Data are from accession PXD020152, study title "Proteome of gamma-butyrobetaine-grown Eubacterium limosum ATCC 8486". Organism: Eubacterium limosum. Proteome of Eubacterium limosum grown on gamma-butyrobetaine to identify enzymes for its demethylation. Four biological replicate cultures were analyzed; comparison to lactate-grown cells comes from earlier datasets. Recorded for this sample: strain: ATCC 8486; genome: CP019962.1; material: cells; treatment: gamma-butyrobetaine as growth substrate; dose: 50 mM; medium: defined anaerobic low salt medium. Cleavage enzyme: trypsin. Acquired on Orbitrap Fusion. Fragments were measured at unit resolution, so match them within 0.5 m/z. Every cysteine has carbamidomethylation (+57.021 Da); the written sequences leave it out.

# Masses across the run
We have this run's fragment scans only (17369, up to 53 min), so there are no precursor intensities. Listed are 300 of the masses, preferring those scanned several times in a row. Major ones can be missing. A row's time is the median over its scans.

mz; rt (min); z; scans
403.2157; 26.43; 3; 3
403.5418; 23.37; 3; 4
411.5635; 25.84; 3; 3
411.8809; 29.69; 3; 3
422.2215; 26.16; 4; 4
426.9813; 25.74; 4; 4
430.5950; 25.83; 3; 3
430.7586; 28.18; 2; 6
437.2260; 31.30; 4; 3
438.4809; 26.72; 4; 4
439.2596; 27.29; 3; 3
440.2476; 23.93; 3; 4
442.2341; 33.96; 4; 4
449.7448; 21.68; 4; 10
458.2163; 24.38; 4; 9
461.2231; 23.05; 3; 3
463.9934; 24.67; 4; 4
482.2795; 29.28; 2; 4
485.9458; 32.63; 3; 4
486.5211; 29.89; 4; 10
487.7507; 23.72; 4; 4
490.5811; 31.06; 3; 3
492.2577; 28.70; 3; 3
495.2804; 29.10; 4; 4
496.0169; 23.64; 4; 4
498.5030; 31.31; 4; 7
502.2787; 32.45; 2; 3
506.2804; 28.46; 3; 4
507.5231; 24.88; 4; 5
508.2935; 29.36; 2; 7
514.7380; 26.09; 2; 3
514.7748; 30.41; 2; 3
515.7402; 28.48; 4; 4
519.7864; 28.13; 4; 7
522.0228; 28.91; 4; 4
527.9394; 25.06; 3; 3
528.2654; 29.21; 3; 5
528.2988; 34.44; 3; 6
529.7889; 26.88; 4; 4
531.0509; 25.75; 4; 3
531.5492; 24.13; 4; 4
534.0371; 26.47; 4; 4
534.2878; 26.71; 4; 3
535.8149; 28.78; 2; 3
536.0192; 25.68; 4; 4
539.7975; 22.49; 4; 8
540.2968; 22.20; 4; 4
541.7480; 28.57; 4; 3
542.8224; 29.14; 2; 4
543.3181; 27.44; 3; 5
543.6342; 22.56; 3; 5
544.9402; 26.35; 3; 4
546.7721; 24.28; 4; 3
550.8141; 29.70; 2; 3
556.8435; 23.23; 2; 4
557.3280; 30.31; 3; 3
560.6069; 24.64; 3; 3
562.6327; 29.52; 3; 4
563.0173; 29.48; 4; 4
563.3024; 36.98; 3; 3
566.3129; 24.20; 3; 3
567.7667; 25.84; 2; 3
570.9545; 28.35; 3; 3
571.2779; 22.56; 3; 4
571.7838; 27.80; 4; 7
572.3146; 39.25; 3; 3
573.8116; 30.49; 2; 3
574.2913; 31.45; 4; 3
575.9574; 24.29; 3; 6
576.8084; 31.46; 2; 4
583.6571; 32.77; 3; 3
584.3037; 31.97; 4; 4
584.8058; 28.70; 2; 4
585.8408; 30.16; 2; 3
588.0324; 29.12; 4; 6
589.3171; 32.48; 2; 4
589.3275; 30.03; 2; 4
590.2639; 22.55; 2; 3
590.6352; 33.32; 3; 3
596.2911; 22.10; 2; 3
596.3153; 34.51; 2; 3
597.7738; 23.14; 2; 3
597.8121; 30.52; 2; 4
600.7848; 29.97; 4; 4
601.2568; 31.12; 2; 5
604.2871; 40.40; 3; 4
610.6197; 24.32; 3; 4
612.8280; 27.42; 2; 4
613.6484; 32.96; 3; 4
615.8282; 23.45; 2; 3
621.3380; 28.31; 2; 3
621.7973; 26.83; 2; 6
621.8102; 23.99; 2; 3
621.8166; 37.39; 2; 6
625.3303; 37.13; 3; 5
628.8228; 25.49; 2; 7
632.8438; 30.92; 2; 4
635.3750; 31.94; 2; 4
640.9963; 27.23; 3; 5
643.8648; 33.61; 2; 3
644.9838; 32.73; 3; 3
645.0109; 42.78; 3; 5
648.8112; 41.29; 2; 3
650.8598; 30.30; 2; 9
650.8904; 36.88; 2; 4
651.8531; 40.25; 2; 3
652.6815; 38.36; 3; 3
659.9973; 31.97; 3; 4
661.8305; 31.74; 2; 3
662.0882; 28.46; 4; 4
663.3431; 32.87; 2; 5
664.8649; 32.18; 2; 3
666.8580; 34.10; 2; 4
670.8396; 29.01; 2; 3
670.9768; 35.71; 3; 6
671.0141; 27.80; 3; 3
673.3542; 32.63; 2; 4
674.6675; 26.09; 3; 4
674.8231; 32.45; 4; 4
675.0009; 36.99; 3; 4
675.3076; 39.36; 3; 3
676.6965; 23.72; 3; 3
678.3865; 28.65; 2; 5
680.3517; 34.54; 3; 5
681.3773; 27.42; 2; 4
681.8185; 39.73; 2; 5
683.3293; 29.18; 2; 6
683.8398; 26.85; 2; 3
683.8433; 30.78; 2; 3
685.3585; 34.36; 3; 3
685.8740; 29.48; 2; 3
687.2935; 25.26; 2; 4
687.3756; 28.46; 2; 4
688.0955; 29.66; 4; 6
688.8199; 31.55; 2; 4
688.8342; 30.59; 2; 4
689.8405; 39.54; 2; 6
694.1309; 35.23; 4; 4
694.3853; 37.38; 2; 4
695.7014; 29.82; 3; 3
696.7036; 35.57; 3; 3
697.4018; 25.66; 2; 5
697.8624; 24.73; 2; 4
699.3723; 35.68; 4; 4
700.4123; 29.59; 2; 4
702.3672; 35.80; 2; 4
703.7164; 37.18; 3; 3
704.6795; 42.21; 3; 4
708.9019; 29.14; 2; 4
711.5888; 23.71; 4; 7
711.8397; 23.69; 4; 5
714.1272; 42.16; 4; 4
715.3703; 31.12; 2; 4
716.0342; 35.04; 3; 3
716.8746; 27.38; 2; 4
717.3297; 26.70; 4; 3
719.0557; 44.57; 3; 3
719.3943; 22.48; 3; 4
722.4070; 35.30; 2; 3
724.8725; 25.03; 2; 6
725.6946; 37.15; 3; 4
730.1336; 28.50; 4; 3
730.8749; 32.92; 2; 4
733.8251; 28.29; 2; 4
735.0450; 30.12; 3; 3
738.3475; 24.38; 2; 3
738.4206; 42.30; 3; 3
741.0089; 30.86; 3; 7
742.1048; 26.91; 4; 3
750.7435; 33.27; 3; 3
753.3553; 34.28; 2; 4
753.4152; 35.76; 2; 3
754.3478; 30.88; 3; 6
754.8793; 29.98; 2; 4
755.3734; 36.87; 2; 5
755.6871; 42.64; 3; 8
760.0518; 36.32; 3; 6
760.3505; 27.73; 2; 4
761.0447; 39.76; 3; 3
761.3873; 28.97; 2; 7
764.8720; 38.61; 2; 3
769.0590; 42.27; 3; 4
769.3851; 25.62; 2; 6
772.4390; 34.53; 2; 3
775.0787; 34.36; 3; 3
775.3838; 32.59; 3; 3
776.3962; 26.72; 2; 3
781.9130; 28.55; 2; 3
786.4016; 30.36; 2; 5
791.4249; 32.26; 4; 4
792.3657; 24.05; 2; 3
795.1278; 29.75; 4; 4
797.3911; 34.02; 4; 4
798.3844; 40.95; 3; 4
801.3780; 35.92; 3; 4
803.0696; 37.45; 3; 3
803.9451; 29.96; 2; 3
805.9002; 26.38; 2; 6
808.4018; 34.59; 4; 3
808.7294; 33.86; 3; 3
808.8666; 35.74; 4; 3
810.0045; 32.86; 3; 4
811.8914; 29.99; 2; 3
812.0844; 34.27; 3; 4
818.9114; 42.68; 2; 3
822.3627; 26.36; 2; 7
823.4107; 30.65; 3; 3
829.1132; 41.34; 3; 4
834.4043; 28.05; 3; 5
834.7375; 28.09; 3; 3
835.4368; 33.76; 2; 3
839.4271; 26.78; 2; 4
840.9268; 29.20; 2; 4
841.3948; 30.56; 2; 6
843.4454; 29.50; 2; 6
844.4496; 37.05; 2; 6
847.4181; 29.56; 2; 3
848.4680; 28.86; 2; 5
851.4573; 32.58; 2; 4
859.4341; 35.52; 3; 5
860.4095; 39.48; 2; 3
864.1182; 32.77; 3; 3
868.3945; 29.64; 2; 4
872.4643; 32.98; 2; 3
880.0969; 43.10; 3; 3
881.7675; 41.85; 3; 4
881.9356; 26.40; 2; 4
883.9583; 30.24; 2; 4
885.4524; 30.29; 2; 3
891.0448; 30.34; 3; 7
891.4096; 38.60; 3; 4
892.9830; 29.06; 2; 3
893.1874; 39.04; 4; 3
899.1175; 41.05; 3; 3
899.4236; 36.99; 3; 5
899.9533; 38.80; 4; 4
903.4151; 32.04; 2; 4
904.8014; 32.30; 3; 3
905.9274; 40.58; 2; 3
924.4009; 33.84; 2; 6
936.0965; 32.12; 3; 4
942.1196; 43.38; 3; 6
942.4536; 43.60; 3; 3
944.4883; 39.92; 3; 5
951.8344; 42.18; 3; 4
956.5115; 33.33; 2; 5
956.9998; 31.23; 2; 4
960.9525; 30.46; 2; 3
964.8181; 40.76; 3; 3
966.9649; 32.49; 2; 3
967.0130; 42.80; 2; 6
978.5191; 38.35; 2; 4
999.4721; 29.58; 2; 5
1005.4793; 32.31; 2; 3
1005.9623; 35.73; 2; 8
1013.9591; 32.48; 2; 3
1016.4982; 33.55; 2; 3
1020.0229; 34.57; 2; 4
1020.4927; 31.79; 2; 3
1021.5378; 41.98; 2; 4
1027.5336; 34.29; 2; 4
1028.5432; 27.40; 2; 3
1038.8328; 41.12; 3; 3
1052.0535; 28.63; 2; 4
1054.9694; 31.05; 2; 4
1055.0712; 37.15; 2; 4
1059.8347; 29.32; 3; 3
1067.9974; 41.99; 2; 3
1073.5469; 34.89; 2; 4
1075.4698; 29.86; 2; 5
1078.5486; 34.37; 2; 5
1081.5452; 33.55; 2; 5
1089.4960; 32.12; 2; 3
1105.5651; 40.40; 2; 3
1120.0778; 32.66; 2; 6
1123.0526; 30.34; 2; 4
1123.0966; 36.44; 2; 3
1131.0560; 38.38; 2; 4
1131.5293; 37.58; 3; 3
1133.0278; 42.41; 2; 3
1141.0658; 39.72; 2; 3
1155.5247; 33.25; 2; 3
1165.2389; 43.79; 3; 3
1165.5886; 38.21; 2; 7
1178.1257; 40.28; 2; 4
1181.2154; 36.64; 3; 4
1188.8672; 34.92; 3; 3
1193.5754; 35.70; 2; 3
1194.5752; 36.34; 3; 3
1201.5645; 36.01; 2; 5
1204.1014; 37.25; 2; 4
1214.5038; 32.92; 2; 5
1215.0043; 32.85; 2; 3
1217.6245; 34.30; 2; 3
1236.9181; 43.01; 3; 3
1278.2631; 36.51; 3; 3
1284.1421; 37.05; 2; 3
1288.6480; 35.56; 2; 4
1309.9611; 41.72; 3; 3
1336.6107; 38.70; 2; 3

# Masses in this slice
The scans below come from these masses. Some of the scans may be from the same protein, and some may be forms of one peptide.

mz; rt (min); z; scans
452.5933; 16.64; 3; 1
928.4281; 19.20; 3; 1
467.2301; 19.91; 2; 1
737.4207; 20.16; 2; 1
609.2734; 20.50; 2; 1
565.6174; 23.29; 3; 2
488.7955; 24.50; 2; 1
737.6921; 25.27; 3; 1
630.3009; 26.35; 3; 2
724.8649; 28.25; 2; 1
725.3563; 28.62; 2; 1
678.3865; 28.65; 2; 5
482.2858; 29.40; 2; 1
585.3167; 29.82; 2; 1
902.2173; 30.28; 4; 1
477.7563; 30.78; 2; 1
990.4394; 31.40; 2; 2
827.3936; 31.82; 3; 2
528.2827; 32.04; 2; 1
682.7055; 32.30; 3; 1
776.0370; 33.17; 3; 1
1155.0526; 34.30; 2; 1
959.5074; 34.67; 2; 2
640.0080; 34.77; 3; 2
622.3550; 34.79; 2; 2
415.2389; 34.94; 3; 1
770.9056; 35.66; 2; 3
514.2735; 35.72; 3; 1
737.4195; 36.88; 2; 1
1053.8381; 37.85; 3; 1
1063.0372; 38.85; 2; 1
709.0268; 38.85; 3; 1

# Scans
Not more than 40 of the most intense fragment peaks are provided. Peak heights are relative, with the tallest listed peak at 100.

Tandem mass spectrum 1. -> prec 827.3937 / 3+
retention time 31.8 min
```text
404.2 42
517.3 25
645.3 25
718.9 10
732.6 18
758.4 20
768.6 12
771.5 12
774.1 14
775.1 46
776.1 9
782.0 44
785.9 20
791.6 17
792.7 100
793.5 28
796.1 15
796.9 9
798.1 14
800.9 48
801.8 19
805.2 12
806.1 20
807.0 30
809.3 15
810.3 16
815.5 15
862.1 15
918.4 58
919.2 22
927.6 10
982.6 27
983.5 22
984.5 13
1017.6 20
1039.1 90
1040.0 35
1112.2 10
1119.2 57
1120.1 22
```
ID: KSGILEESCLGCEVCLQICPK [0.90]
From: Indolepyruvate oxidoreductase subunit IorA (B2M23_17045, A0AAC9W4A9)
Assignments: 404.2 = y3 | 517.3 = y4 | 645.3 = y5 | 732.6 = b13++ | 758.4 = y6 | 782.0 = b14++ | 862.1 = b15++ or y14++ | 918.4 = y7 | 982.6 = b17++ or y16-H2O++ | 1017.6 = y8 | 1039.1 = b18++ | 1119.2 = b19++

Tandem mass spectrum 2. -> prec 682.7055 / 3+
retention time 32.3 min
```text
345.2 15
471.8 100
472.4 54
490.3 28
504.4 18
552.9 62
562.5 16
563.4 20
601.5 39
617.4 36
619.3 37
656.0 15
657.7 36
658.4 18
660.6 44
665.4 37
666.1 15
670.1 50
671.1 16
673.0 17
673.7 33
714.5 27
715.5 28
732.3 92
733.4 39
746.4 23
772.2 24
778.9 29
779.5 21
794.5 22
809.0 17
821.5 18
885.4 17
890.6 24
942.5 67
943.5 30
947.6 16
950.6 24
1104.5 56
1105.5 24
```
ID: KIYVLEENDPILETEIK [0.99]
From: Indolepyruvate oxidoreductase subunit IorA (B2M23_17045, A0AAC9W4A9)
Assignments: 471.8 = y8++ | 490.3 = y4 | 504.4 = b4 | 552.9 = b9++ | 601.5 = b10++ | 617.4 = b5 | 619.3 = y5 | 657.7 = b11++ | 714.5 = b12++ | 715.5 = y12++ | 732.3 = y6 | 733.4 = y6 M+1 | 746.4 = b6 | 772.2 = y13++ | 778.9 = b13++ | 821.5 = y14++ | 885.4 = b15-NH3++ or b15-H2O++ | 942.5 = y8 | 943.5 = y8 M+1 | 950.6 = b16++ or y16-H2O++ | 1104.5 = b9 | 1105.5 = b9 M+1

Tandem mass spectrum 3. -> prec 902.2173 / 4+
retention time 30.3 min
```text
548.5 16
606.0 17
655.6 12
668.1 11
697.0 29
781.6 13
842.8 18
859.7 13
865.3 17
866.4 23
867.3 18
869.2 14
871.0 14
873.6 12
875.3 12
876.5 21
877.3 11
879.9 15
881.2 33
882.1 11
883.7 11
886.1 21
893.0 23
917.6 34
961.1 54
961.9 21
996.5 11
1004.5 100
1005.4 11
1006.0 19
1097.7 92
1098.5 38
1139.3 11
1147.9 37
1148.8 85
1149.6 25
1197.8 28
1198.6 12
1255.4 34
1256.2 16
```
ID: unassigned

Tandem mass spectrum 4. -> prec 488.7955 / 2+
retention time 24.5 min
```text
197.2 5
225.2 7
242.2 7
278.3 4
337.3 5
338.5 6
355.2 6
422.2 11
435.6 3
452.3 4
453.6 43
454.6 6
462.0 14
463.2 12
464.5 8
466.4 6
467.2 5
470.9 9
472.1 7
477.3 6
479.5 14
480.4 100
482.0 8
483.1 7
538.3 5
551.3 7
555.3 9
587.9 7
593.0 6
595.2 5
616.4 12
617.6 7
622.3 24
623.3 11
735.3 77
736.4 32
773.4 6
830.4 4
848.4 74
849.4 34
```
ID: KLIAEFAGK [0.99]
From: Indolepyruvate oxidoreductase subunit IorA (B2M23_17045, A0AAC9W4A9)
Assignments: 225.2 = b2-NH3 | 242.2 = b2 | 337.3 = b3-H2O | 355.2 = b3 | 422.2 = y4 | 479.5 = precursor-H2O++ | 538.3 = b5-NH3 | 551.3 = y5 | 555.3 = b5 | 622.3 = y6 | 623.3 = y6 M+1 | 735.3 = y7 | 736.4 = y7 M+1 | 773.4 = b7 | 848.4 = y8 | 849.4 = y8 M+1

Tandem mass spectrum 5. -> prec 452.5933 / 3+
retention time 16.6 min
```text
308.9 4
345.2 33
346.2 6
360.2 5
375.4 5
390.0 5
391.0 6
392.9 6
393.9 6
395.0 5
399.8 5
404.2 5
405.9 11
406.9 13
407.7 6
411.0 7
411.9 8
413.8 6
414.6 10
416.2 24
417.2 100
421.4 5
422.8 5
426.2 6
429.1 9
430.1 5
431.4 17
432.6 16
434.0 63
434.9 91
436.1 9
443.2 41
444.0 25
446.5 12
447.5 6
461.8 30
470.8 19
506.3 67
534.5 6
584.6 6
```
ID: VAVEAAAGASIAGIR [0.90]
From: Indolepyruvate oxidoreductase subunit IorA (B2M23_17045, A0AAC9W4A9)
Assignments: 345.2 = y3 | 414.6 = b10++ | 416.2 = y4 | 461.8 = b11-H2O++ | 506.3 = b12++

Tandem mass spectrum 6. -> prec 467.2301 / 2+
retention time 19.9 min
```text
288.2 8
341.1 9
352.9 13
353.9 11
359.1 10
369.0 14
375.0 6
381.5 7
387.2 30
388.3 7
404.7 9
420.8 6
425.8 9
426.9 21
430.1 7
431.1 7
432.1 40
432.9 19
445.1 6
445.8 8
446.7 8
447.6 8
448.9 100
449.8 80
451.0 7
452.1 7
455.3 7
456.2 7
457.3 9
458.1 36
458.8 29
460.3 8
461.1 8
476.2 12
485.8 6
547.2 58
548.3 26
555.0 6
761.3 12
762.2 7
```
ID: GDDVAEVTK [0.99]
From: Dihydroxyacetone kinase (B2M23_10075, A0AAC9QUE5)
Assignments: 288.2 = b3 | 359.1 = a4 | 369.0 = b4-H2O | 387.2 = b4 | 388.3 = b4 M+1 | 476.2 = y4 | 547.2 = y5 | 548.3 = y5 M+1 | 761.3 = y7 | 762.2 = y7 M+1

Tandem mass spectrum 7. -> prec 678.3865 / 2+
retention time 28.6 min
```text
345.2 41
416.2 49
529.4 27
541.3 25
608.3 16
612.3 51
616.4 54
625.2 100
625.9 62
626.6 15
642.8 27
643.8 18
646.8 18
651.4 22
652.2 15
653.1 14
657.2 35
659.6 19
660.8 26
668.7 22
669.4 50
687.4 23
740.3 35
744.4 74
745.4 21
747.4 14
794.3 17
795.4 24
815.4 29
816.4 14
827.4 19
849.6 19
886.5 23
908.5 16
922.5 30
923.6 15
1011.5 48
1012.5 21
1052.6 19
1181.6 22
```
ID: VAVEAAAGASIAGIR [0.99]
From: Indolepyruvate oxidoreductase subunit IorA (B2M23_17045, A0AAC9W4A9)
Assignments: 345.2 = y3 | 416.2 = y4 | 529.4 = y5 | 541.3 = b6 | 612.3 = b7 | 616.4 = y6 | 651.4 = b8-H2O | 669.4 = precursor-H2O++ | 687.4 = y7 | 740.3 = b9 | 744.4 = y8 | 745.4 = y8 M+1 | 815.4 = y9 | 816.4 = y9 M+1 | 827.4 = b10 | 886.5 = y10 | 922.5 = b11-H2O | 923.6 = b11-H2O M+1 | 1011.5 = b12 | 1012.5 = b12 M+1 | 1181.6 = b14

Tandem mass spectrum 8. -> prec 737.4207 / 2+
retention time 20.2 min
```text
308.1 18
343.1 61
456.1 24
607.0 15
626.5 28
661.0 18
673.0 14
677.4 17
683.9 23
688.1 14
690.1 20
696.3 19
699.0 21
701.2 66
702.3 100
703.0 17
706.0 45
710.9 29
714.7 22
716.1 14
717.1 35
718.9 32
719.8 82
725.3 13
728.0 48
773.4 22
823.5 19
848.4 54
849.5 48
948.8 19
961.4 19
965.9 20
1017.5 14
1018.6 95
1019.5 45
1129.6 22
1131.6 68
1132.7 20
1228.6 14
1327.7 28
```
ID: NDIIGIFGGEIVVK [0.99]
From: Dihydroxyacetone kinase (B2M23_10075, A0AAC9QUE5)
Assignments: 343.1 = b3 | 456.1 = b4 | 626.5 = b6 or y6-H2O | 701.2 = y7 | 728.0 = precursor-H2O++ | 773.4 = b7 | 848.4 = y8 | 961.4 = y9 | 1018.6 = y10 | 1019.5 = y10 M+1 | 1129.6 = b11 | 1131.6 = y11 | 1132.7 = y11 M+1 | 1228.6 = b12 | 1327.7 = b13

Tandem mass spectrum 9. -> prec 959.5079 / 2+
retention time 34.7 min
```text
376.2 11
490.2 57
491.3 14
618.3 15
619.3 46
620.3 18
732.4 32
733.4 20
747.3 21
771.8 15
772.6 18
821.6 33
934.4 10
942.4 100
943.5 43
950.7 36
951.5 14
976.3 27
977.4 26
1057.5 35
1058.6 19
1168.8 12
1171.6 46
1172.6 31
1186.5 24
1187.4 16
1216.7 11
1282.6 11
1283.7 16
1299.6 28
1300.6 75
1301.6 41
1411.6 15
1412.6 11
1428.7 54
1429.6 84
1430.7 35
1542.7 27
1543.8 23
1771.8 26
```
Relative to scan 2, the neutral mass is about 128.09 Da lighter. Recurring here: scan 2's y4, y5, y6, y8, y13++ and y14++. Shifted by that mass: that scan's b4 to 376.2 (b3 here), b6 to 618.3 (b5 here), b9 to 976.3 (b8 here).
ID: IYVLEENDPILETEIK [0.99]
From: Indolepyruvate oxidoreductase subunit IorA (B2M23_17045, A0AAC9W4A9)
Assignments: 376.2 = b3 | 490.2 = y4 | 491.3 = y4 M+1 | 618.3 = b5 | 619.3 = y5 | 620.3 = y5 M+1 | 732.4 = y6 | 733.4 = y6 M+1 | 747.3 = b6 | 771.8 = y13++ | 821.6 = y14++ | 942.4 = y8 | 943.5 = y8 M+1 | 950.7 = precursor-H2O++ | 976.3 = b8 | 1057.5 = y9 | 1058.6 = y9 M+1 | 1171.6 = y10 | 1172.6 = y10 M+1 | 1186.5 = b10 | 1187.4 = b10 M+1 | 1282.6 = b11-NH3 or y11-H2O | 1299.6 = b11 | 1300.6 = y11 | 1301.6 = y11 M+1 | 1411.6 = b12-NH3 or y12-H2O | 1428.7 = b12 | 1429.6 = y12 | 1430.7 = y12 M+1 | 1542.7 = y13 | 1543.8 = y13 M+1 | 1771.8 = b15

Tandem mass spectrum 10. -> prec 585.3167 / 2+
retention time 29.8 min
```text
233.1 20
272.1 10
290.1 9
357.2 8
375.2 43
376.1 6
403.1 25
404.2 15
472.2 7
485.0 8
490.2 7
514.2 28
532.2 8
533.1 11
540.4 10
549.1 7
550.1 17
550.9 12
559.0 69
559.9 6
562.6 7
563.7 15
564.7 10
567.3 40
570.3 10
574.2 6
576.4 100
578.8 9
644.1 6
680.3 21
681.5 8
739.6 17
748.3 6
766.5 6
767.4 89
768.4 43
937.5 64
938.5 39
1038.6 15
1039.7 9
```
ID: MTGISLYSVAK [0.99]
From: Dihydroxyacetone kinase (B2M23_10075, A0AAC9QUE5)
Assignments: 233.1 = b2 | 272.1 = b3-H2O | 290.1 = b3 | 375.2 = a4 or y7-H2O++ | 403.1 = b4 | 404.2 = y4 | 472.2 = b5-H2O | 490.2 = b5 | 549.1 = y5-H2O | 567.3 = y5 | 576.4 = precursor-H2O++ | 680.3 = y6 | 681.5 = y6 M+1 | 748.3 = b7-H2O | 766.5 = b7 | 767.4 = y7 | 768.4 = y7 M+1 | 937.5 = y9 | 938.5 = y9 M+1 | 1038.6 = y10 | 1039.7 = y10 M+1

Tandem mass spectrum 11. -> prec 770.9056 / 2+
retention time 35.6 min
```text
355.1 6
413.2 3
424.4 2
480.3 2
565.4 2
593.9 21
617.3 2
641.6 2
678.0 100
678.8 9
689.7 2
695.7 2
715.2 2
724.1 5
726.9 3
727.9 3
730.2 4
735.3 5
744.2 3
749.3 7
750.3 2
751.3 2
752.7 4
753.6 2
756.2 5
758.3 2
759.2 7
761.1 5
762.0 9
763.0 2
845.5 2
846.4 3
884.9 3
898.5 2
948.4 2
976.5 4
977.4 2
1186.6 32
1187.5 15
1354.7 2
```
ID: GEPAPIMDIETIVR [0.90]
From: Indolepyruvate oxidoreductase subunit IorA (B2M23_17045, A0AAC9W4A9)
Assignments: 355.1 = b4 | 593.9 = y10++ | 617.3 = y5 | 678.0 = y12++ | 730.2 = y6 | 762.0 = precursor-H2O++ | 845.5 = y7 | 976.5 = y8 | 977.4 = y8 M+1 | 1186.6 = y10 | 1187.5 = y10 M+1

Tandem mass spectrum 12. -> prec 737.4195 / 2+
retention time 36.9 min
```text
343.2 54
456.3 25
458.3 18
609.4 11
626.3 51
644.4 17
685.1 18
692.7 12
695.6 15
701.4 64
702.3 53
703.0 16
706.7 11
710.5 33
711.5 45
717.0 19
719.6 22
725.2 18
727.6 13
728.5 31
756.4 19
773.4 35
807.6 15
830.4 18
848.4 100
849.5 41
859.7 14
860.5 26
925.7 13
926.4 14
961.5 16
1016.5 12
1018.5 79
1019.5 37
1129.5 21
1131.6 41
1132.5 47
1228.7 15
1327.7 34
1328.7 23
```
The same precursor as scan 8, but 17 min later. The peaks in common include scan 8's b11, b12, b13, y7, y8, y9, y10 and y11.
ID: NDIIGIFGGEIVVK [0.99]
From: Dihydroxyacetone kinase (B2M23_10075, A0AAC9QUE5)
Assignments: 343.2 = b3 | 456.3 = b4 | 458.3 = y4 | 609.4 = b6-NH3 | 626.3 = b6 | 644.4 = y6 | 701.4 = y7 | 728.5 = precursor-H2O++ | 756.4 = b7-NH3 | 773.4 = b7 | 830.4 = b8 | 848.4 = y8 | 849.5 = y8 M+1 | 961.5 = y9 | 1016.5 = b10 | 1018.5 = y10 | 1019.5 = y10 M+1 | 1129.5 = b11 | 1131.6 = y11 | 1228.7 = b12 | 1327.7 = b13 | 1328.7 = b13 M+1

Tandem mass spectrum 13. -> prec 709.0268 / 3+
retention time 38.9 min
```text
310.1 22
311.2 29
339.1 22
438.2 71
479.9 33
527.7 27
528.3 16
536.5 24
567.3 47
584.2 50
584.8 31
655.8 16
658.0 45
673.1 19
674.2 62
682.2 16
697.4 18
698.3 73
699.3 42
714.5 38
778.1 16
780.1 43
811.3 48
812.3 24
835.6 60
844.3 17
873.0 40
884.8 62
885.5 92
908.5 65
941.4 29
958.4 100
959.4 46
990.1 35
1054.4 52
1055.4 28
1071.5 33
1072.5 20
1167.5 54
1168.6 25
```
ID: EAGVVDAGGQGLIFIMEGAYK [0.99]
From: Dihydroxyacetone kinase (B2M23_10075, A0AAC9QUE5)
Assignments: 310.1 = y2 | 339.1 = b4-H2O | 438.2 = y4 | 479.9 = y8++ | 527.7 = b12++ | 536.5 = y9++ | 567.3 = y5 | 584.2 = b13++ | 658.0 = b14++ | 698.3 = y6 | 714.5 = b15++ | 778.1 = y15++ | 780.1 = b16++ | 811.3 = y7 | 812.3 = y7 M+1 | 835.6 = y16++ | 844.3 = b17++ | 873.0 = b18++ | 884.8 = y17++ | 908.5 = b19++ | 941.4 = b11 | 958.4 = y8 | 959.4 = y8 M+1 | 990.1 = b20++ | 1054.4 = b12 | 1055.4 = b12 M+1 | 1071.5 = y9 | 1072.5 = y9 M+1

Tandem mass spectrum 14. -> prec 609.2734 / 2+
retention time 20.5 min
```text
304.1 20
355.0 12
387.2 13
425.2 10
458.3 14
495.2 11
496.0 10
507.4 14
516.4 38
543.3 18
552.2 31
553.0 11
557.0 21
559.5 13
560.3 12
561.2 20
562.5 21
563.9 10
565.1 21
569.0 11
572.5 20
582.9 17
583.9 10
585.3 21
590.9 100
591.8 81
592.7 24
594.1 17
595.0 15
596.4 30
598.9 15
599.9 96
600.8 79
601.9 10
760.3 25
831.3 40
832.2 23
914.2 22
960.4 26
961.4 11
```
ID: DAAEANDNELR [0.99]
From: Dihydroxyacetone kinase (B2M23_10075, A0AAC9QUE5)
Assignments: 387.2 = b4 | 458.3 = b5 | 516.4 = y9++ | 552.2 = y10++ | 599.9 = precursor-H2O++ | 760.3 = y6 | 831.3 = y7 | 832.2 = y7 M+1 | 960.4 = y8 | 961.4 = y8 M+1

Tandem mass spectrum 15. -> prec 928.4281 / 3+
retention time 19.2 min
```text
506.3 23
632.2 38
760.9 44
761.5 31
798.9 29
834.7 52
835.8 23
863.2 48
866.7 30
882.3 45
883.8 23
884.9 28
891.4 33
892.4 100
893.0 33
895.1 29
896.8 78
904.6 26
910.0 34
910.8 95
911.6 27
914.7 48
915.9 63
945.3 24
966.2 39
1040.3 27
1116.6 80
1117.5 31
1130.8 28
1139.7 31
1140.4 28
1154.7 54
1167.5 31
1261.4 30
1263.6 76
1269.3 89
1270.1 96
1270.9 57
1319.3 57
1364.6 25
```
ID: FVDDSNMRPEDITFGYCTEFIVK [0.90]
From: Dihydroxyacetone kinase (B2M23_10075, A0AAC9QUE5)
Assignments: 506.3 = y4 | 760.9 = b13++ | 834.7 = b14++ | 863.2 = b15++ | 910.0 = y15++ | 1116.6 = y9 | 1117.5 = y9 M+1 | 1130.8 = b19-H2O++ | 1139.7 = b19++ | 1263.6 = y10 | 1269.3 = y21++ | 1364.6 = y11

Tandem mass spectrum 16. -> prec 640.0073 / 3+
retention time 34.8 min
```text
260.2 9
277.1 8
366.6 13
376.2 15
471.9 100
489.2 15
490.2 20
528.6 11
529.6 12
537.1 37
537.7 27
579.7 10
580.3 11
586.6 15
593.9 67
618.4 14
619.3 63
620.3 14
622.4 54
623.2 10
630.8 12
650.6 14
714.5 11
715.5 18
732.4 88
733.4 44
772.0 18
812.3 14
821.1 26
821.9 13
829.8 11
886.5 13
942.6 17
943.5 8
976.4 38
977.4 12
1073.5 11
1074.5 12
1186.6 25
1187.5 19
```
Same neutral mass as scan 9, in a different charge state and at about the same time. Recurring here: scan 9's b5, b8, b10, y4, y5, y6, y8 and y13++.
ID: IYVLEENDPILETEIK [0.99]
From: Indolepyruvate oxidoreductase subunit IorA (B2M23_17045, A0AAC9W4A9)
Assignments: 260.2 = y2 | 277.1 = b2 | 366.6 = y6++ | 376.2 = b3 | 471.9 = y8++ | 489.2 = b4 or b8++ | 490.2 = y4 | 529.6 = y9++ | 537.1 = b9++ | 586.6 = y10++ | 593.9 = b10++ | 618.4 = b5 | 619.3 = y5 | 620.3 = y5 M+1 | 650.6 = b11++ or y11++ | 715.5 = y12++ | 732.4 = y6 | 733.4 = y6 M+1 | 772.0 = y13++ | 829.8 = b14++ | 886.5 = b15++ | 942.6 = y8 | 943.5 = y8 M+1 | 976.4 = b8 | 977.4 = b8 M+1 | 1073.5 = b9 | 1186.6 = b10 | 1187.5 = b10 M+1

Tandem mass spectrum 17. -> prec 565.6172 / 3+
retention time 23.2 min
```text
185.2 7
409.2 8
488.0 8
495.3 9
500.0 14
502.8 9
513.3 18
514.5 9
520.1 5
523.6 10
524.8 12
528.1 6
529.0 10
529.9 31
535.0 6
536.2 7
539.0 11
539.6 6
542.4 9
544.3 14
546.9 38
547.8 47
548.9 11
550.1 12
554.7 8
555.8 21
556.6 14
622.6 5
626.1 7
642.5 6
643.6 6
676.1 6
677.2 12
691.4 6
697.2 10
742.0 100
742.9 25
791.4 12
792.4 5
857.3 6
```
ID: IVGRPPAFCAGCPHR [0.99]
From: Indolepyruvate oxidoreductase subunit IorA (B2M23_17045, A0AAC9W4A9)
Assignments: 185.2 = a2 | 495.3 = a5 or y13+++ | 500.0 = b9++ | 502.8 = y8++ | 528.1 = y14+++ | 691.4 = b7 | 697.2 = y6 | 742.0 = y13++ | 791.4 = y14++ | 857.3 = y7

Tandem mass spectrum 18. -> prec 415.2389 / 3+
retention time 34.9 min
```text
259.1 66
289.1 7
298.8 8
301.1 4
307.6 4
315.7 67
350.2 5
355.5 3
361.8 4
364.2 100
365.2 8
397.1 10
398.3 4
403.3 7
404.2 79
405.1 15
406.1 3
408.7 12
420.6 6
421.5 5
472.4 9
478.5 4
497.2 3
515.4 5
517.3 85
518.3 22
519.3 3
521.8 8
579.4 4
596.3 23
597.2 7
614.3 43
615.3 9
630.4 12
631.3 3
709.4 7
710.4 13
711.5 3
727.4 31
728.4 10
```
ID: SNVLTVILDNR [0.99]
From: Indolepyruvate oxidoreductase subunit IorA (B2M23_17045, A0AAC9W4A9)
Assignments: 259.1 = y4++ | 289.1 = y2 | 301.1 = b3 | 315.7 = y5++ | 364.2 = b7++ | 404.2 = y3 | 405.1 = y3 M+1 | 472.4 = y8++ | 515.4 = b5 | 517.3 = y4 | 518.3 = y4 M+1 | 521.8 = y9++ | 596.3 = b6-H2O | 597.2 = b6-H2O M+1 | 614.3 = b6 | 615.3 = b6 M+1 | 630.4 = y5 | 631.3 = y5 M+1 | 709.4 = b7-H2O | 710.4 = b7-NH3 | 711.5 = b7-NH3 M+1 | 727.4 = b7 | 728.4 = b7 M+1

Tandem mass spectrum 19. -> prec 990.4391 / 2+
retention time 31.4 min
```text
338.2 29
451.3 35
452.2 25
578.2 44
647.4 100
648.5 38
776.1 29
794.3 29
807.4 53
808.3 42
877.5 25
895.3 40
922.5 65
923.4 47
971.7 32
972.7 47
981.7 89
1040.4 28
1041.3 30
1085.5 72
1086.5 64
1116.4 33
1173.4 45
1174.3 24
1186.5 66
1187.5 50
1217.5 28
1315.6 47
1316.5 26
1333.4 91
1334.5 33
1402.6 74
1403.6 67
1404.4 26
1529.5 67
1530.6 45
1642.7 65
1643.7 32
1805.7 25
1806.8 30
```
ID: DAYEVSETYDCPVLYR [0.99]
From: Indolepyruvate oxidoreductase subunit IorA (B2M23_17045, A0AAC9W4A9)
Assignments: 338.2 = y2 | 451.3 = y3 | 578.2 = b5 | 647.4 = y5 | 648.5 = y5 M+1 | 776.1 = b7-H2O | 794.3 = b7 | 807.4 = y6 | 877.5 = b8-H2O | 895.3 = b8 | 922.5 = y7 | 923.4 = y7 M+1 | 981.7 = precursor-H2O++ | 1040.4 = b9-H2O | 1085.5 = y8 | 1173.4 = b10 | 1174.3 = b10 M+1 | 1186.5 = y9 | 1187.5 = y9 M+1 | 1315.6 = y10 | 1316.5 = y10 M+1 | 1333.4 = b11 | 1334.5 = b11 M+1 | 1402.6 = y11 | 1403.6 = y11 M+1 | 1529.5 = b13 | 1530.6 = b13 M+1 | 1642.7 = b14 | 1643.7 = b14 M+1 | 1805.7 = b15 | 1806.8 = b15 M+1

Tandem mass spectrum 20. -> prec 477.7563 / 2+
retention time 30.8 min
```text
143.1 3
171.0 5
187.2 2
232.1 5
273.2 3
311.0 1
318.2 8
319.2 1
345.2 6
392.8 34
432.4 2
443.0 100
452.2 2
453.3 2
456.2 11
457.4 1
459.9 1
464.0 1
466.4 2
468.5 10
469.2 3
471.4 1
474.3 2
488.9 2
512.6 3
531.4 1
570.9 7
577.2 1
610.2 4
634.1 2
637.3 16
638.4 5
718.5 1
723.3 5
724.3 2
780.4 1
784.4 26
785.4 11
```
ID: GIFYELGR [0.99]
From: Indolepyruvate oxidoreductase subunit IorA (B2M23_17045, A0AAC9W4A9)
Assignments: 143.1 = a2 | 171.0 = b2 | 232.1 = y2 | 318.2 = b3 | 345.2 = y3 | 392.8 = y6++ | 453.3 = a4 | 456.2 = y4-H2O | 468.5 = precursor-H2O++ | 610.2 = b5 | 637.3 = y5 | 638.4 = y5 M+1 | 723.3 = b6 | 724.3 = b6 M+1 | 780.4 = b7 | 784.4 = y6 | 785.4 = y6 M+1

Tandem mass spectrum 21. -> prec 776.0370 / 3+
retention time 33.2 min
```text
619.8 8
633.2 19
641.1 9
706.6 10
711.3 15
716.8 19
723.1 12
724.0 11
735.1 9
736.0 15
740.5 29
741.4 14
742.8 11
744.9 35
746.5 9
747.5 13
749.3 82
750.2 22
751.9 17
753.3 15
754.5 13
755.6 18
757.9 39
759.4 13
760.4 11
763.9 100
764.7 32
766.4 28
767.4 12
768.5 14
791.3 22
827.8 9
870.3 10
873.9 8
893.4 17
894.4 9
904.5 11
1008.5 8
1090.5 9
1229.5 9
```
ID: VISGGQTM[Oxidation]NPSTQDFLDEIEK as its M+1 isotope [0.90]
From: Dihydroxyacetone kinase (B2M23_10075, A0AAC9QUE5)
Assignments: 619.8 = y10++ | 633.2 = y5 | 711.3 = y12++ | 716.8 = b14++ | 746.5 = y6 | 768.5 = y13++ | 893.4 = y7 | 894.4 = y7 M+1 | 904.5 = b17++ or b9 | 1008.5 = y8

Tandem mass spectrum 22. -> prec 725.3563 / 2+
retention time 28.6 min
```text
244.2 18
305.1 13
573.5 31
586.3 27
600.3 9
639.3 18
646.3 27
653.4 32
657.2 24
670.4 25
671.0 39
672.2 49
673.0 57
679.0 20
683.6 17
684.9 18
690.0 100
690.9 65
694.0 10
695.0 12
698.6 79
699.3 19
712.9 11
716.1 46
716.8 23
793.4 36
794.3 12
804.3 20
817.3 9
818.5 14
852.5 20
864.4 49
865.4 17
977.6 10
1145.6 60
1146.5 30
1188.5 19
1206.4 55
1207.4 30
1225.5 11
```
ID: SGCPALAFN[Deamidated]STVPK [0.90]
From: Indolepyruvate oxidoreductase subunit IorA (B2M23_17045, A0AAC9W4A9)
Assignments: 244.2 = y2 | 305.1 = b3 | 573.5 = y11++ | 586.3 = b6 | 639.3 = b7-H2O | 646.3 = y6 | 653.4 = y12++ | 657.2 = b7 | 716.1 = precursor-H2O++ | 793.4 = y7 | 794.3 = y7 M+1 | 804.3 = b8 | 864.4 = y8 | 865.4 = y8 M+1 | 977.6 = y9 | 1145.6 = y11 | 1146.5 = y11 M+1 | 1188.5 = b12-H2O | 1206.4 = b12 | 1207.4 = b12 M+1

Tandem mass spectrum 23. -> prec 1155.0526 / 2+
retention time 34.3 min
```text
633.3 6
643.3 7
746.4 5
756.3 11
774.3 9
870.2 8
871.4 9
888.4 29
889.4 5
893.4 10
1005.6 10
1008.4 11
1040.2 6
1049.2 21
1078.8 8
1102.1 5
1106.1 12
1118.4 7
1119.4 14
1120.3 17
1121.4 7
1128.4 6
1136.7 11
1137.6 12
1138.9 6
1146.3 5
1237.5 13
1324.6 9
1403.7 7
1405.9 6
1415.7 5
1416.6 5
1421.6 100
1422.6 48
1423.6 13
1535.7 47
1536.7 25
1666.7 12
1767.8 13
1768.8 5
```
ID: VISGGQTMNPSTQDFLDEIEK [0.99]
From: Dihydroxyacetone kinase (B2M23_10075, A0AAC9QUE5)
Assignments: 633.3 = y5 | 643.3 = b7 | 756.3 = b8-H2O | 774.3 = b8 | 870.2 = b9-H2O | 871.4 = b9-NH3 | 888.4 = b9 | 889.4 = b9 M+1 | 893.4 = y7 | 1005.6 = y18++ | 1008.4 = y8 | 1049.2 = y19++ | 1118.4 = y9-H2O | 1237.5 = y10 | 1324.6 = y11 | 1403.7 = y12-H2O | 1416.6 = b14 | 1421.6 = y12 | 1422.6 = y12 M+1 | 1535.7 = y13 | 1536.7 = y13 M+1 | 1666.7 = y14 | 1767.8 = y15 | 1768.8 = y15 M+1

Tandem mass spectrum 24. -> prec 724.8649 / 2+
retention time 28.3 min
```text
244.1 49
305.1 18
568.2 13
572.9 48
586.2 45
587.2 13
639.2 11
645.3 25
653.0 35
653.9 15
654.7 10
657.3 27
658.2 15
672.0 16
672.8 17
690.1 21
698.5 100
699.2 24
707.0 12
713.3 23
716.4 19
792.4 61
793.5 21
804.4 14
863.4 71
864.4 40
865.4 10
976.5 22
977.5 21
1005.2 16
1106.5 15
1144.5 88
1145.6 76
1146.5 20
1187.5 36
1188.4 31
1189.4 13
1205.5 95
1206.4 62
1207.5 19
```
Compared with scan 22, the neutral mass is about 0.98 Da lighter. Recurring here: scan 22's b3, b6, b7, b8, y2 and y12++.
ID: SGCPALAFNSTVPK [0.99]
From: Indolepyruvate oxidoreductase subunit IorA (B2M23_17045, A0AAC9W4A9)
Assignments: 244.1 = y2 | 305.1 = b3 | 568.2 = b6-H2O | 572.9 = y11++ | 586.2 = b6 | 587.2 = b6 M+1 | 639.2 = b7-H2O | 645.3 = y6 | 653.0 = y12++ | 657.3 = b7 | 658.2 = b7 M+1 | 792.4 = y7 | 793.5 = y7 M+1 | 804.4 = b8 | 863.4 = y8 | 864.4 = y8 M+1 | 976.5 = y9 | 1106.5 = b11 | 1144.5 = y11 | 1145.6 = y11 M+1 | 1187.5 = b12-H2O | 1188.4 = b12-H2O M+1 | 1205.5 = b12 | 1206.4 = b12 M+1

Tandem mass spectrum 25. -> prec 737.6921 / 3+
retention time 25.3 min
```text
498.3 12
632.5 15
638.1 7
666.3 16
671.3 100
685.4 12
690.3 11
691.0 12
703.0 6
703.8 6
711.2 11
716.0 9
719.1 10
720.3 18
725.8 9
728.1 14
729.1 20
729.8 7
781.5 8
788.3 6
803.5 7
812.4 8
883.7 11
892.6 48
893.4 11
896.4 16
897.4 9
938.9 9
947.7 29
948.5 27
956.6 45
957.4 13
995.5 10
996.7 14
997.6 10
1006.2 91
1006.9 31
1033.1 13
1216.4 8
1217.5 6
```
ID: SIVQCEDRVEVDDKEYVK [0.99]
From: Indolepyruvate oxidoreductase subunit IorA (B2M23_17045, A0AAC9W4A9)
Assignments: 498.3 = y8++ | 638.1 = y15+++ | 666.3 = y5 | 671.3 = y16+++ | 690.3 = y11++ | 716.0 = b12++ | 781.5 = y6 | 803.5 = y13-H2O++ | 812.4 = y13++ | 892.6 = y14++ | 896.4 = y7 | 897.4 = y7 M+1 | 956.6 = y15++ | 995.5 = y8 | 1006.2 = y16++ | 1033.1 = b17++ | 1216.4 = b10 | 1217.5 = b10 M+1

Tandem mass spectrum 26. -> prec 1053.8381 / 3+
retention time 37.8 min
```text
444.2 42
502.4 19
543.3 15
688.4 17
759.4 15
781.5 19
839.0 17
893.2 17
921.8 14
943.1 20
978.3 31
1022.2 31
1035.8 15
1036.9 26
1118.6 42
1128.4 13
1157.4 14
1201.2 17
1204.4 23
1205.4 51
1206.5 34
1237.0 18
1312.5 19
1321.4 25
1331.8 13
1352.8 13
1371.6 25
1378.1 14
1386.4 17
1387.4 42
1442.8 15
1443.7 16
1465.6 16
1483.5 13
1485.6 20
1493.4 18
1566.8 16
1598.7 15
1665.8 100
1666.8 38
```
ID: TVDPNNLEETDAALDWGLSN[Deamidated]DEASVIITR [0.85] / something else [0.15]
From: Indolepyruvate oxidoreductase subunit IorA (B2M23_17045, A0AAC9W4A9)
Assignments: 502.4 = y4 or y9++ | 688.4 = y6 | 759.4 = y7 | 781.5 = y14++ | 839.0 = y15++ | 893.2 = b16++ | 921.8 = b17++ or y17-H2O++ | 978.3 = b18++ | 1118.6 = y10 | 1201.2 = b22++ | 1205.4 = y11 | 1206.5 = y11 M+1 | 1237.0 = b23++ | 1386.4 = b26++ | 1442.8 = b27++ | 1465.6 = b14-H2O | 1483.5 = b14 | 1493.4 = b28++ | 1598.7 = b15

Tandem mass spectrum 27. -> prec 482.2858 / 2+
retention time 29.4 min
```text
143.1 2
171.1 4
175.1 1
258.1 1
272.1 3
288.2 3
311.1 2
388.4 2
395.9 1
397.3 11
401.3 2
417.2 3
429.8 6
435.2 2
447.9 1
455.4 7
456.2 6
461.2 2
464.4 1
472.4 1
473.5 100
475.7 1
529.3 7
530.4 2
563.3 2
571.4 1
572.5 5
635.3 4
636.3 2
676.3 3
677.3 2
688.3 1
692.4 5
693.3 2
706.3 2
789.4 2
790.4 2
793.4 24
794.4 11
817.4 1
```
ID: GLTYGALIR [0.99]
From: Dihydroxyacetone kinase (B2M23_10075, A0AAC9QUE5)
Assignments: 143.1 = a2 | 171.1 = b2 | 175.1 = y1 | 272.1 = b3 | 288.2 = y2 | 397.3 = y7++ | 401.3 = y3 | 417.2 = b4-H2O | 435.2 = b4 | 455.4 = y4-NH3 | 473.5 = precursor-H2O++ | 529.3 = y5 | 530.4 = y5 M+1 | 563.3 = b6 | 676.3 = b7 | 692.4 = y6 | 693.3 = y6 M+1 | 789.4 = b8 | 793.4 = y7 | 794.4 = y7 M+1

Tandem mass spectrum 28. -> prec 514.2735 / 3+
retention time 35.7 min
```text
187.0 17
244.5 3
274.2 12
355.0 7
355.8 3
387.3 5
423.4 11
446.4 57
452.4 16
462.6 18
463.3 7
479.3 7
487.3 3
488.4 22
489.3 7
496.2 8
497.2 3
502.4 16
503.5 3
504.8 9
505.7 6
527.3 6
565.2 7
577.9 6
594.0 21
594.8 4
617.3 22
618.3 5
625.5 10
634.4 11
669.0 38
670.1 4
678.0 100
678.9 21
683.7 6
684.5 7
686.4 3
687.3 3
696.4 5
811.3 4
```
The same neutral mass as scan 11, at another charge and at about the same time. The peaks in common include that scan's b4, y5, y10++ and y12++.
ID: GEPAPIMDIETIVR [0.99]
From: Indolepyruvate oxidoreductase subunit IorA (B2M23_17045, A0AAC9W4A9)
Assignments: 187.0 = b2 | 274.2 = y2 | 355.0 = b4 | 387.3 = y3 | 423.4 = y7++ | 462.6 = b9++ | 488.4 = y4 or y8++ | 527.3 = b10++ | 565.2 = b6 | 577.9 = b11++ | 594.0 = y10++ | 617.3 = y5 | 618.3 = y5 M+1 | 625.5 = b12-H2O++ | 634.4 = b12++ | 669.0 = y12-H2O++ | 678.0 = y12++ | 696.4 = b7 | 811.3 = b8

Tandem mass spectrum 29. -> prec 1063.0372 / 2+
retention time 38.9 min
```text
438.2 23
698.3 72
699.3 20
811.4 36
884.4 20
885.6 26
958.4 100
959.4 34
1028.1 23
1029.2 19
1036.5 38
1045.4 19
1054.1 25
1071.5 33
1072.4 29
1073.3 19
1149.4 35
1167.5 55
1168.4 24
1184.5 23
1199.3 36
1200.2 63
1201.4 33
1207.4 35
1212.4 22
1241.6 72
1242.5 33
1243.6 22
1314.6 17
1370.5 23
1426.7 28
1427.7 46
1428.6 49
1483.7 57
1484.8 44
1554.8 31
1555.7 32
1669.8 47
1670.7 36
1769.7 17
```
The same neutral mass as scan 13, in a different charge state and at about the same time. Shared peaks include that scan's y6, y7, y8 and y9.
ID: EAGVVDAGGQGLIFIMEGAYK [0.99]
From: Dihydroxyacetone kinase (B2M23_10075, A0AAC9QUE5)
Assignments: 438.2 = y4 or b5-H2O | 698.3 = y6 | 699.3 = b8 | 811.4 = y7 | 884.4 = b10 | 958.4 = y8 | 959.4 = y8 M+1 | 1036.5 = b12-H2O | 1054.1 = precursor-H2O++ | 1071.5 = y9 | 1167.5 = b13 | 1168.4 = b13 M+1 | 1184.5 = y10 | 1241.6 = y11 | 1242.5 = y11 M+1 | 1314.6 = b14 | 1426.7 = y13 | 1427.7 = b15 | 1428.6 = b15 M+1 | 1483.7 = y14 | 1484.8 = y14 M+1 | 1554.8 = y15 | 1555.7 = y15 M+1 | 1669.8 = y16 | 1670.7 = y16 M+1

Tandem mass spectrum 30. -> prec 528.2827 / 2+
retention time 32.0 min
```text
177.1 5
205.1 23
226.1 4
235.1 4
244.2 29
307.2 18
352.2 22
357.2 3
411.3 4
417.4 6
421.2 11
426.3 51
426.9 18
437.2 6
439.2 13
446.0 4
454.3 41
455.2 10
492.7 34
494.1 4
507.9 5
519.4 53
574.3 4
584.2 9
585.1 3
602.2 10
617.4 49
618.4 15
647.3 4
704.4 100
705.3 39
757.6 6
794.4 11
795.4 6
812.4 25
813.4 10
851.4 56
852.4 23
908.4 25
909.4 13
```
ID: FGFSYPLPK [0.99]
From: Indolepyruvate oxidoreductase subunit IorA (B2M23_17045, A0AAC9W4A9)
Assignments: 177.1 = a2 | 205.1 = b2 | 226.1 = y2-H2O | 244.2 = y2 | 352.2 = b3 | 357.2 = y3 | 411.3 = a4 | 421.2 = b4-H2O | 426.3 = y7++ | 437.2 = y4-NH3 | 439.2 = b4 | 454.3 = y4 | 455.2 = y4 M+1 | 519.4 = precursor-H2O++ | 574.3 = a5 | 584.2 = b5-H2O | 585.1 = b5-H2O M+1 | 602.2 = b5 | 617.4 = y5 | 618.4 = y5 M+1 | 704.4 = y6 | 705.3 = y6 M+1 | 794.4 = b7-H2O | 812.4 = b7 | 813.4 = b7 M+1 | 851.4 = y7 | 852.4 = y7 M+1 | 908.4 = y8

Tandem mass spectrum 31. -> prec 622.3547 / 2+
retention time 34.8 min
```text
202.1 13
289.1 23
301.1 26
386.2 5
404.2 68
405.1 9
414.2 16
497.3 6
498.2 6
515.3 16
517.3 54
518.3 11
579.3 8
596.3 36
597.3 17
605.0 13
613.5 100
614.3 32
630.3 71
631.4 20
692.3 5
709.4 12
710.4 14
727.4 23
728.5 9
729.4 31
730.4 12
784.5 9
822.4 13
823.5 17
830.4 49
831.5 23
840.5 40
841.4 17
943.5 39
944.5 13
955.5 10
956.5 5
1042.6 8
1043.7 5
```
The same neutral mass as scan 18, at another charge and at about the same time. Shared peaks include that scan's b3, b5, b7, y2, y3, y4 and y5.
ID: SNVLTVILDNR [0.99]
From: Indolepyruvate oxidoreductase subunit IorA (B2M23_17045, A0AAC9W4A9)
Assignments: 202.1 = b2 | 289.1 = y2 | 301.1 = b3 | 404.2 = y3 | 405.1 = y3 M+1 | 414.2 = b4 | 497.3 = b5-H2O | 498.2 = b5-NH3 | 515.3 = b5 | 517.3 = y4 | 518.3 = y4 M+1 | 579.3 = y10++ | 596.3 = b6-H2O | 613.5 = precursor-H2O++ | 630.3 = y5 | 631.4 = y5 M+1 | 709.4 = b7-H2O | 710.4 = b7-NH3 | 727.4 = b7 | 728.5 = b7 M+1 | 729.4 = y6 | 730.4 = y6 M+1 | 822.4 = b8-H2O | 823.5 = b8-NH3 | 830.4 = y7 | 831.5 = y7 M+1 | 840.5 = b8 | 841.4 = b8 M+1 | 943.5 = y8 | 944.5 = y8 M+1 | 955.5 = b9 | 956.5 = b9 M+1 | 1042.6 = y9 | 1043.7 = y9 M+1

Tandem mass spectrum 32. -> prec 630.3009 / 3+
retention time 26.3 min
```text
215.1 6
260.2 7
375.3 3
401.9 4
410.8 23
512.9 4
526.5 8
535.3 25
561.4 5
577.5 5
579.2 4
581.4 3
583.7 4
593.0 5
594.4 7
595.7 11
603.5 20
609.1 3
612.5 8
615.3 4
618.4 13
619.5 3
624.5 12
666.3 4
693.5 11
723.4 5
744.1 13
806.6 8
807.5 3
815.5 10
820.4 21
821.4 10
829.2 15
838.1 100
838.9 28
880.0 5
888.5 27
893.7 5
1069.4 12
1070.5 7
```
ID: ITGMTGHQENPGSGFDLK [0.99]
From: Indolepyruvate oxidoreductase subunit IorA (B2M23_17045, A0AAC9W4A9)
Assignments: 215.1 = b2 | 260.2 = y2 | 375.3 = y3 | 410.8 = y8++ | 526.5 = b10-H2O++ | 535.3 = b10++ | 579.2 = y5 | 583.7 = b11++ | 603.5 = b12-H2O++ | 612.5 = b12++ | 624.5 = precursor-H2O+++ | 666.3 = y6 | 693.5 = y13++ | 723.4 = y7 | 744.1 = y14++ | 815.5 = b16++ | 820.4 = y8 | 821.4 = y8 M+1 | 829.2 = y16-H2O++ or y16-NH3++ | 838.1 = y16++ | 888.5 = y17++ | 1069.4 = b10 | 1070.5 = b10 M+1

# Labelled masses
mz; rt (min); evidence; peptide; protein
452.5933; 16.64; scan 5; VAVEAAAGASIAGIR; Indolepyruvate oxidoreductase subunit IorA (A0AAC9W4A9)
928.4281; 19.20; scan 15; FVDDSNMRPEDITFGYCTEFIVK; Dihydroxyacetone kinase (A0AAC9QUE5)
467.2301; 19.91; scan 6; GDDVAEVTK; Dihydroxyacetone kinase (A0AAC9QUE5)
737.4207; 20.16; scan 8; NDIIGIFGGEIVVK; Dihydroxyacetone kinase (A0AAC9QUE5)
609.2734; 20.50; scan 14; DAAEANDNELR; Dihydroxyacetone kinase (A0AAC9QUE5)
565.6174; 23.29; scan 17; IVGRPPAFCAGCPHR; Indolepyruvate oxidoreductase subunit IorA (A0AAC9W4A9)
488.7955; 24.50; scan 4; KLIAEFAGK; Indolepyruvate oxidoreductase subunit IorA (A0AAC9W4A9)
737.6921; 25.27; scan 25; SIVQCEDRVEVDDKEYVK; Indolepyruvate oxidoreductase subunit IorA (A0AAC9W4A9)
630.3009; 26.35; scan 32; ITGMTGHQENPGSGFDLK; Indolepyruvate oxidoreductase subunit IorA (A0AAC9W4A9)
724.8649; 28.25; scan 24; SGCPALAFNSTVPK; Indolepyruvate oxidoreductase subunit IorA (A0AAC9W4A9)
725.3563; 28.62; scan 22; SGCPALAFN[Deamidated]STVPK; Indolepyruvate oxidoreductase subunit IorA (A0AAC9W4A9)
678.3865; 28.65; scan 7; VAVEAAAGASIAGIR; Indolepyruvate oxidoreductase subunit IorA (A0AAC9W4A9)
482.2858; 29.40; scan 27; GLTYGALIR; Dihydroxyacetone kinase (A0AAC9QUE5)
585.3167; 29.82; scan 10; MTGISLYSVAK; Dihydroxyacetone kinase (A0AAC9QUE5)
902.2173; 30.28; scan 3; not assigned; -
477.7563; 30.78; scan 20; GIFYELGR; Indolepyruvate oxidoreductase subunit IorA (A0AAC9W4A9)
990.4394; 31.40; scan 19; DAYEVSETYDCPVLYR; Indolepyruvate oxidoreductase subunit IorA (A0AAC9W4A9)
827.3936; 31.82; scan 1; KSGILEESCLGCEVCLQICPK; Indolepyruvate oxidoreductase subunit IorA (A0AAC9W4A9)
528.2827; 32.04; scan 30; FGFSYPLPK; Indolepyruvate oxidoreductase subunit IorA (A0AAC9W4A9)
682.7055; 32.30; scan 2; KIYVLEENDPILETEIK; Indolepyruvate oxidoreductase subunit IorA (A0AAC9W4A9)
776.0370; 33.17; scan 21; VISGGQTM[Oxidation]NPSTQDFLDEIEK as its M+1 isotope; Dihydroxyacetone kinase (A0AAC9QUE5)
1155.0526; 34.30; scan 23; VISGGQTMNPSTQDFLDEIEK; Dihydroxyacetone kinase (A0AAC9QUE5)
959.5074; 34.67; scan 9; IYVLEENDPILETEIK; Indolepyruvate oxidoreductase subunit IorA (A0AAC9W4A9)
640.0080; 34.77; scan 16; IYVLEENDPILETEIK; Indolepyruvate oxidoreductase subunit IorA (A0AAC9W4A9)
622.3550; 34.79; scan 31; SNVLTVILDNR; Indolepyruvate oxidoreductase subunit IorA (A0AAC9W4A9)
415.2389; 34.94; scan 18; SNVLTVILDNR; Indolepyruvate oxidoreductase subunit IorA (A0AAC9W4A9)
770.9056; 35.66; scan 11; GEPAPIMDIETIVR; Indolepyruvate oxidoreductase subunit IorA (A0AAC9W4A9)
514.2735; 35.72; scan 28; GEPAPIMDIETIVR; Indolepyruvate oxidoreductase subunit IorA (A0AAC9W4A9)
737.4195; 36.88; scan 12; NDIIGIFGGEIVVK; Dihydroxyacetone kinase (A0AAC9QUE5)
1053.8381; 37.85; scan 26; TVDPNNLEETDAALDWGLSN[Deamidated]DEASVIITR; Indolepyruvate oxidoreductase subunit IorA (A0AAC9W4A9)
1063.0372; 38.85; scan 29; EAGVVDAGGQGLIFIMEGAYK; Dihydroxyacetone kinase (A0AAC9QUE5)
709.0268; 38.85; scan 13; EAGVVDAGGQGLIFIMEGAYK; Dihydroxyacetone kinase (A0AAC9QUE5)

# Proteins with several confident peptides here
- Scans 1, 2, 4, 5, 7, 9, 11, 16, 17, 18, 19, 20, 22, 24, 25, 26, 28, 30, 31 and 32: 15 peptides of Indolepyruvate oxidoreductase subunit IorA (B2M23_17045, A0AAC9W4A9). These scans cover residues 54-68, 142-157, 167-184, 254-271, 274-290, 332-354, 432-474, 483-511 and 551-585 of its 594 residues.
- Scans 6, 8, 10, 12, 13, 14, 15, 21, 23, 27 and 29: 8 peptides of Dihydroxyacetone kinase (B2M23_10075, A0AAC9QUE5). These scans cover residues 60-70, 181-201, 222-255, 290-298, 347-367 and 457-479 of its 539 residues.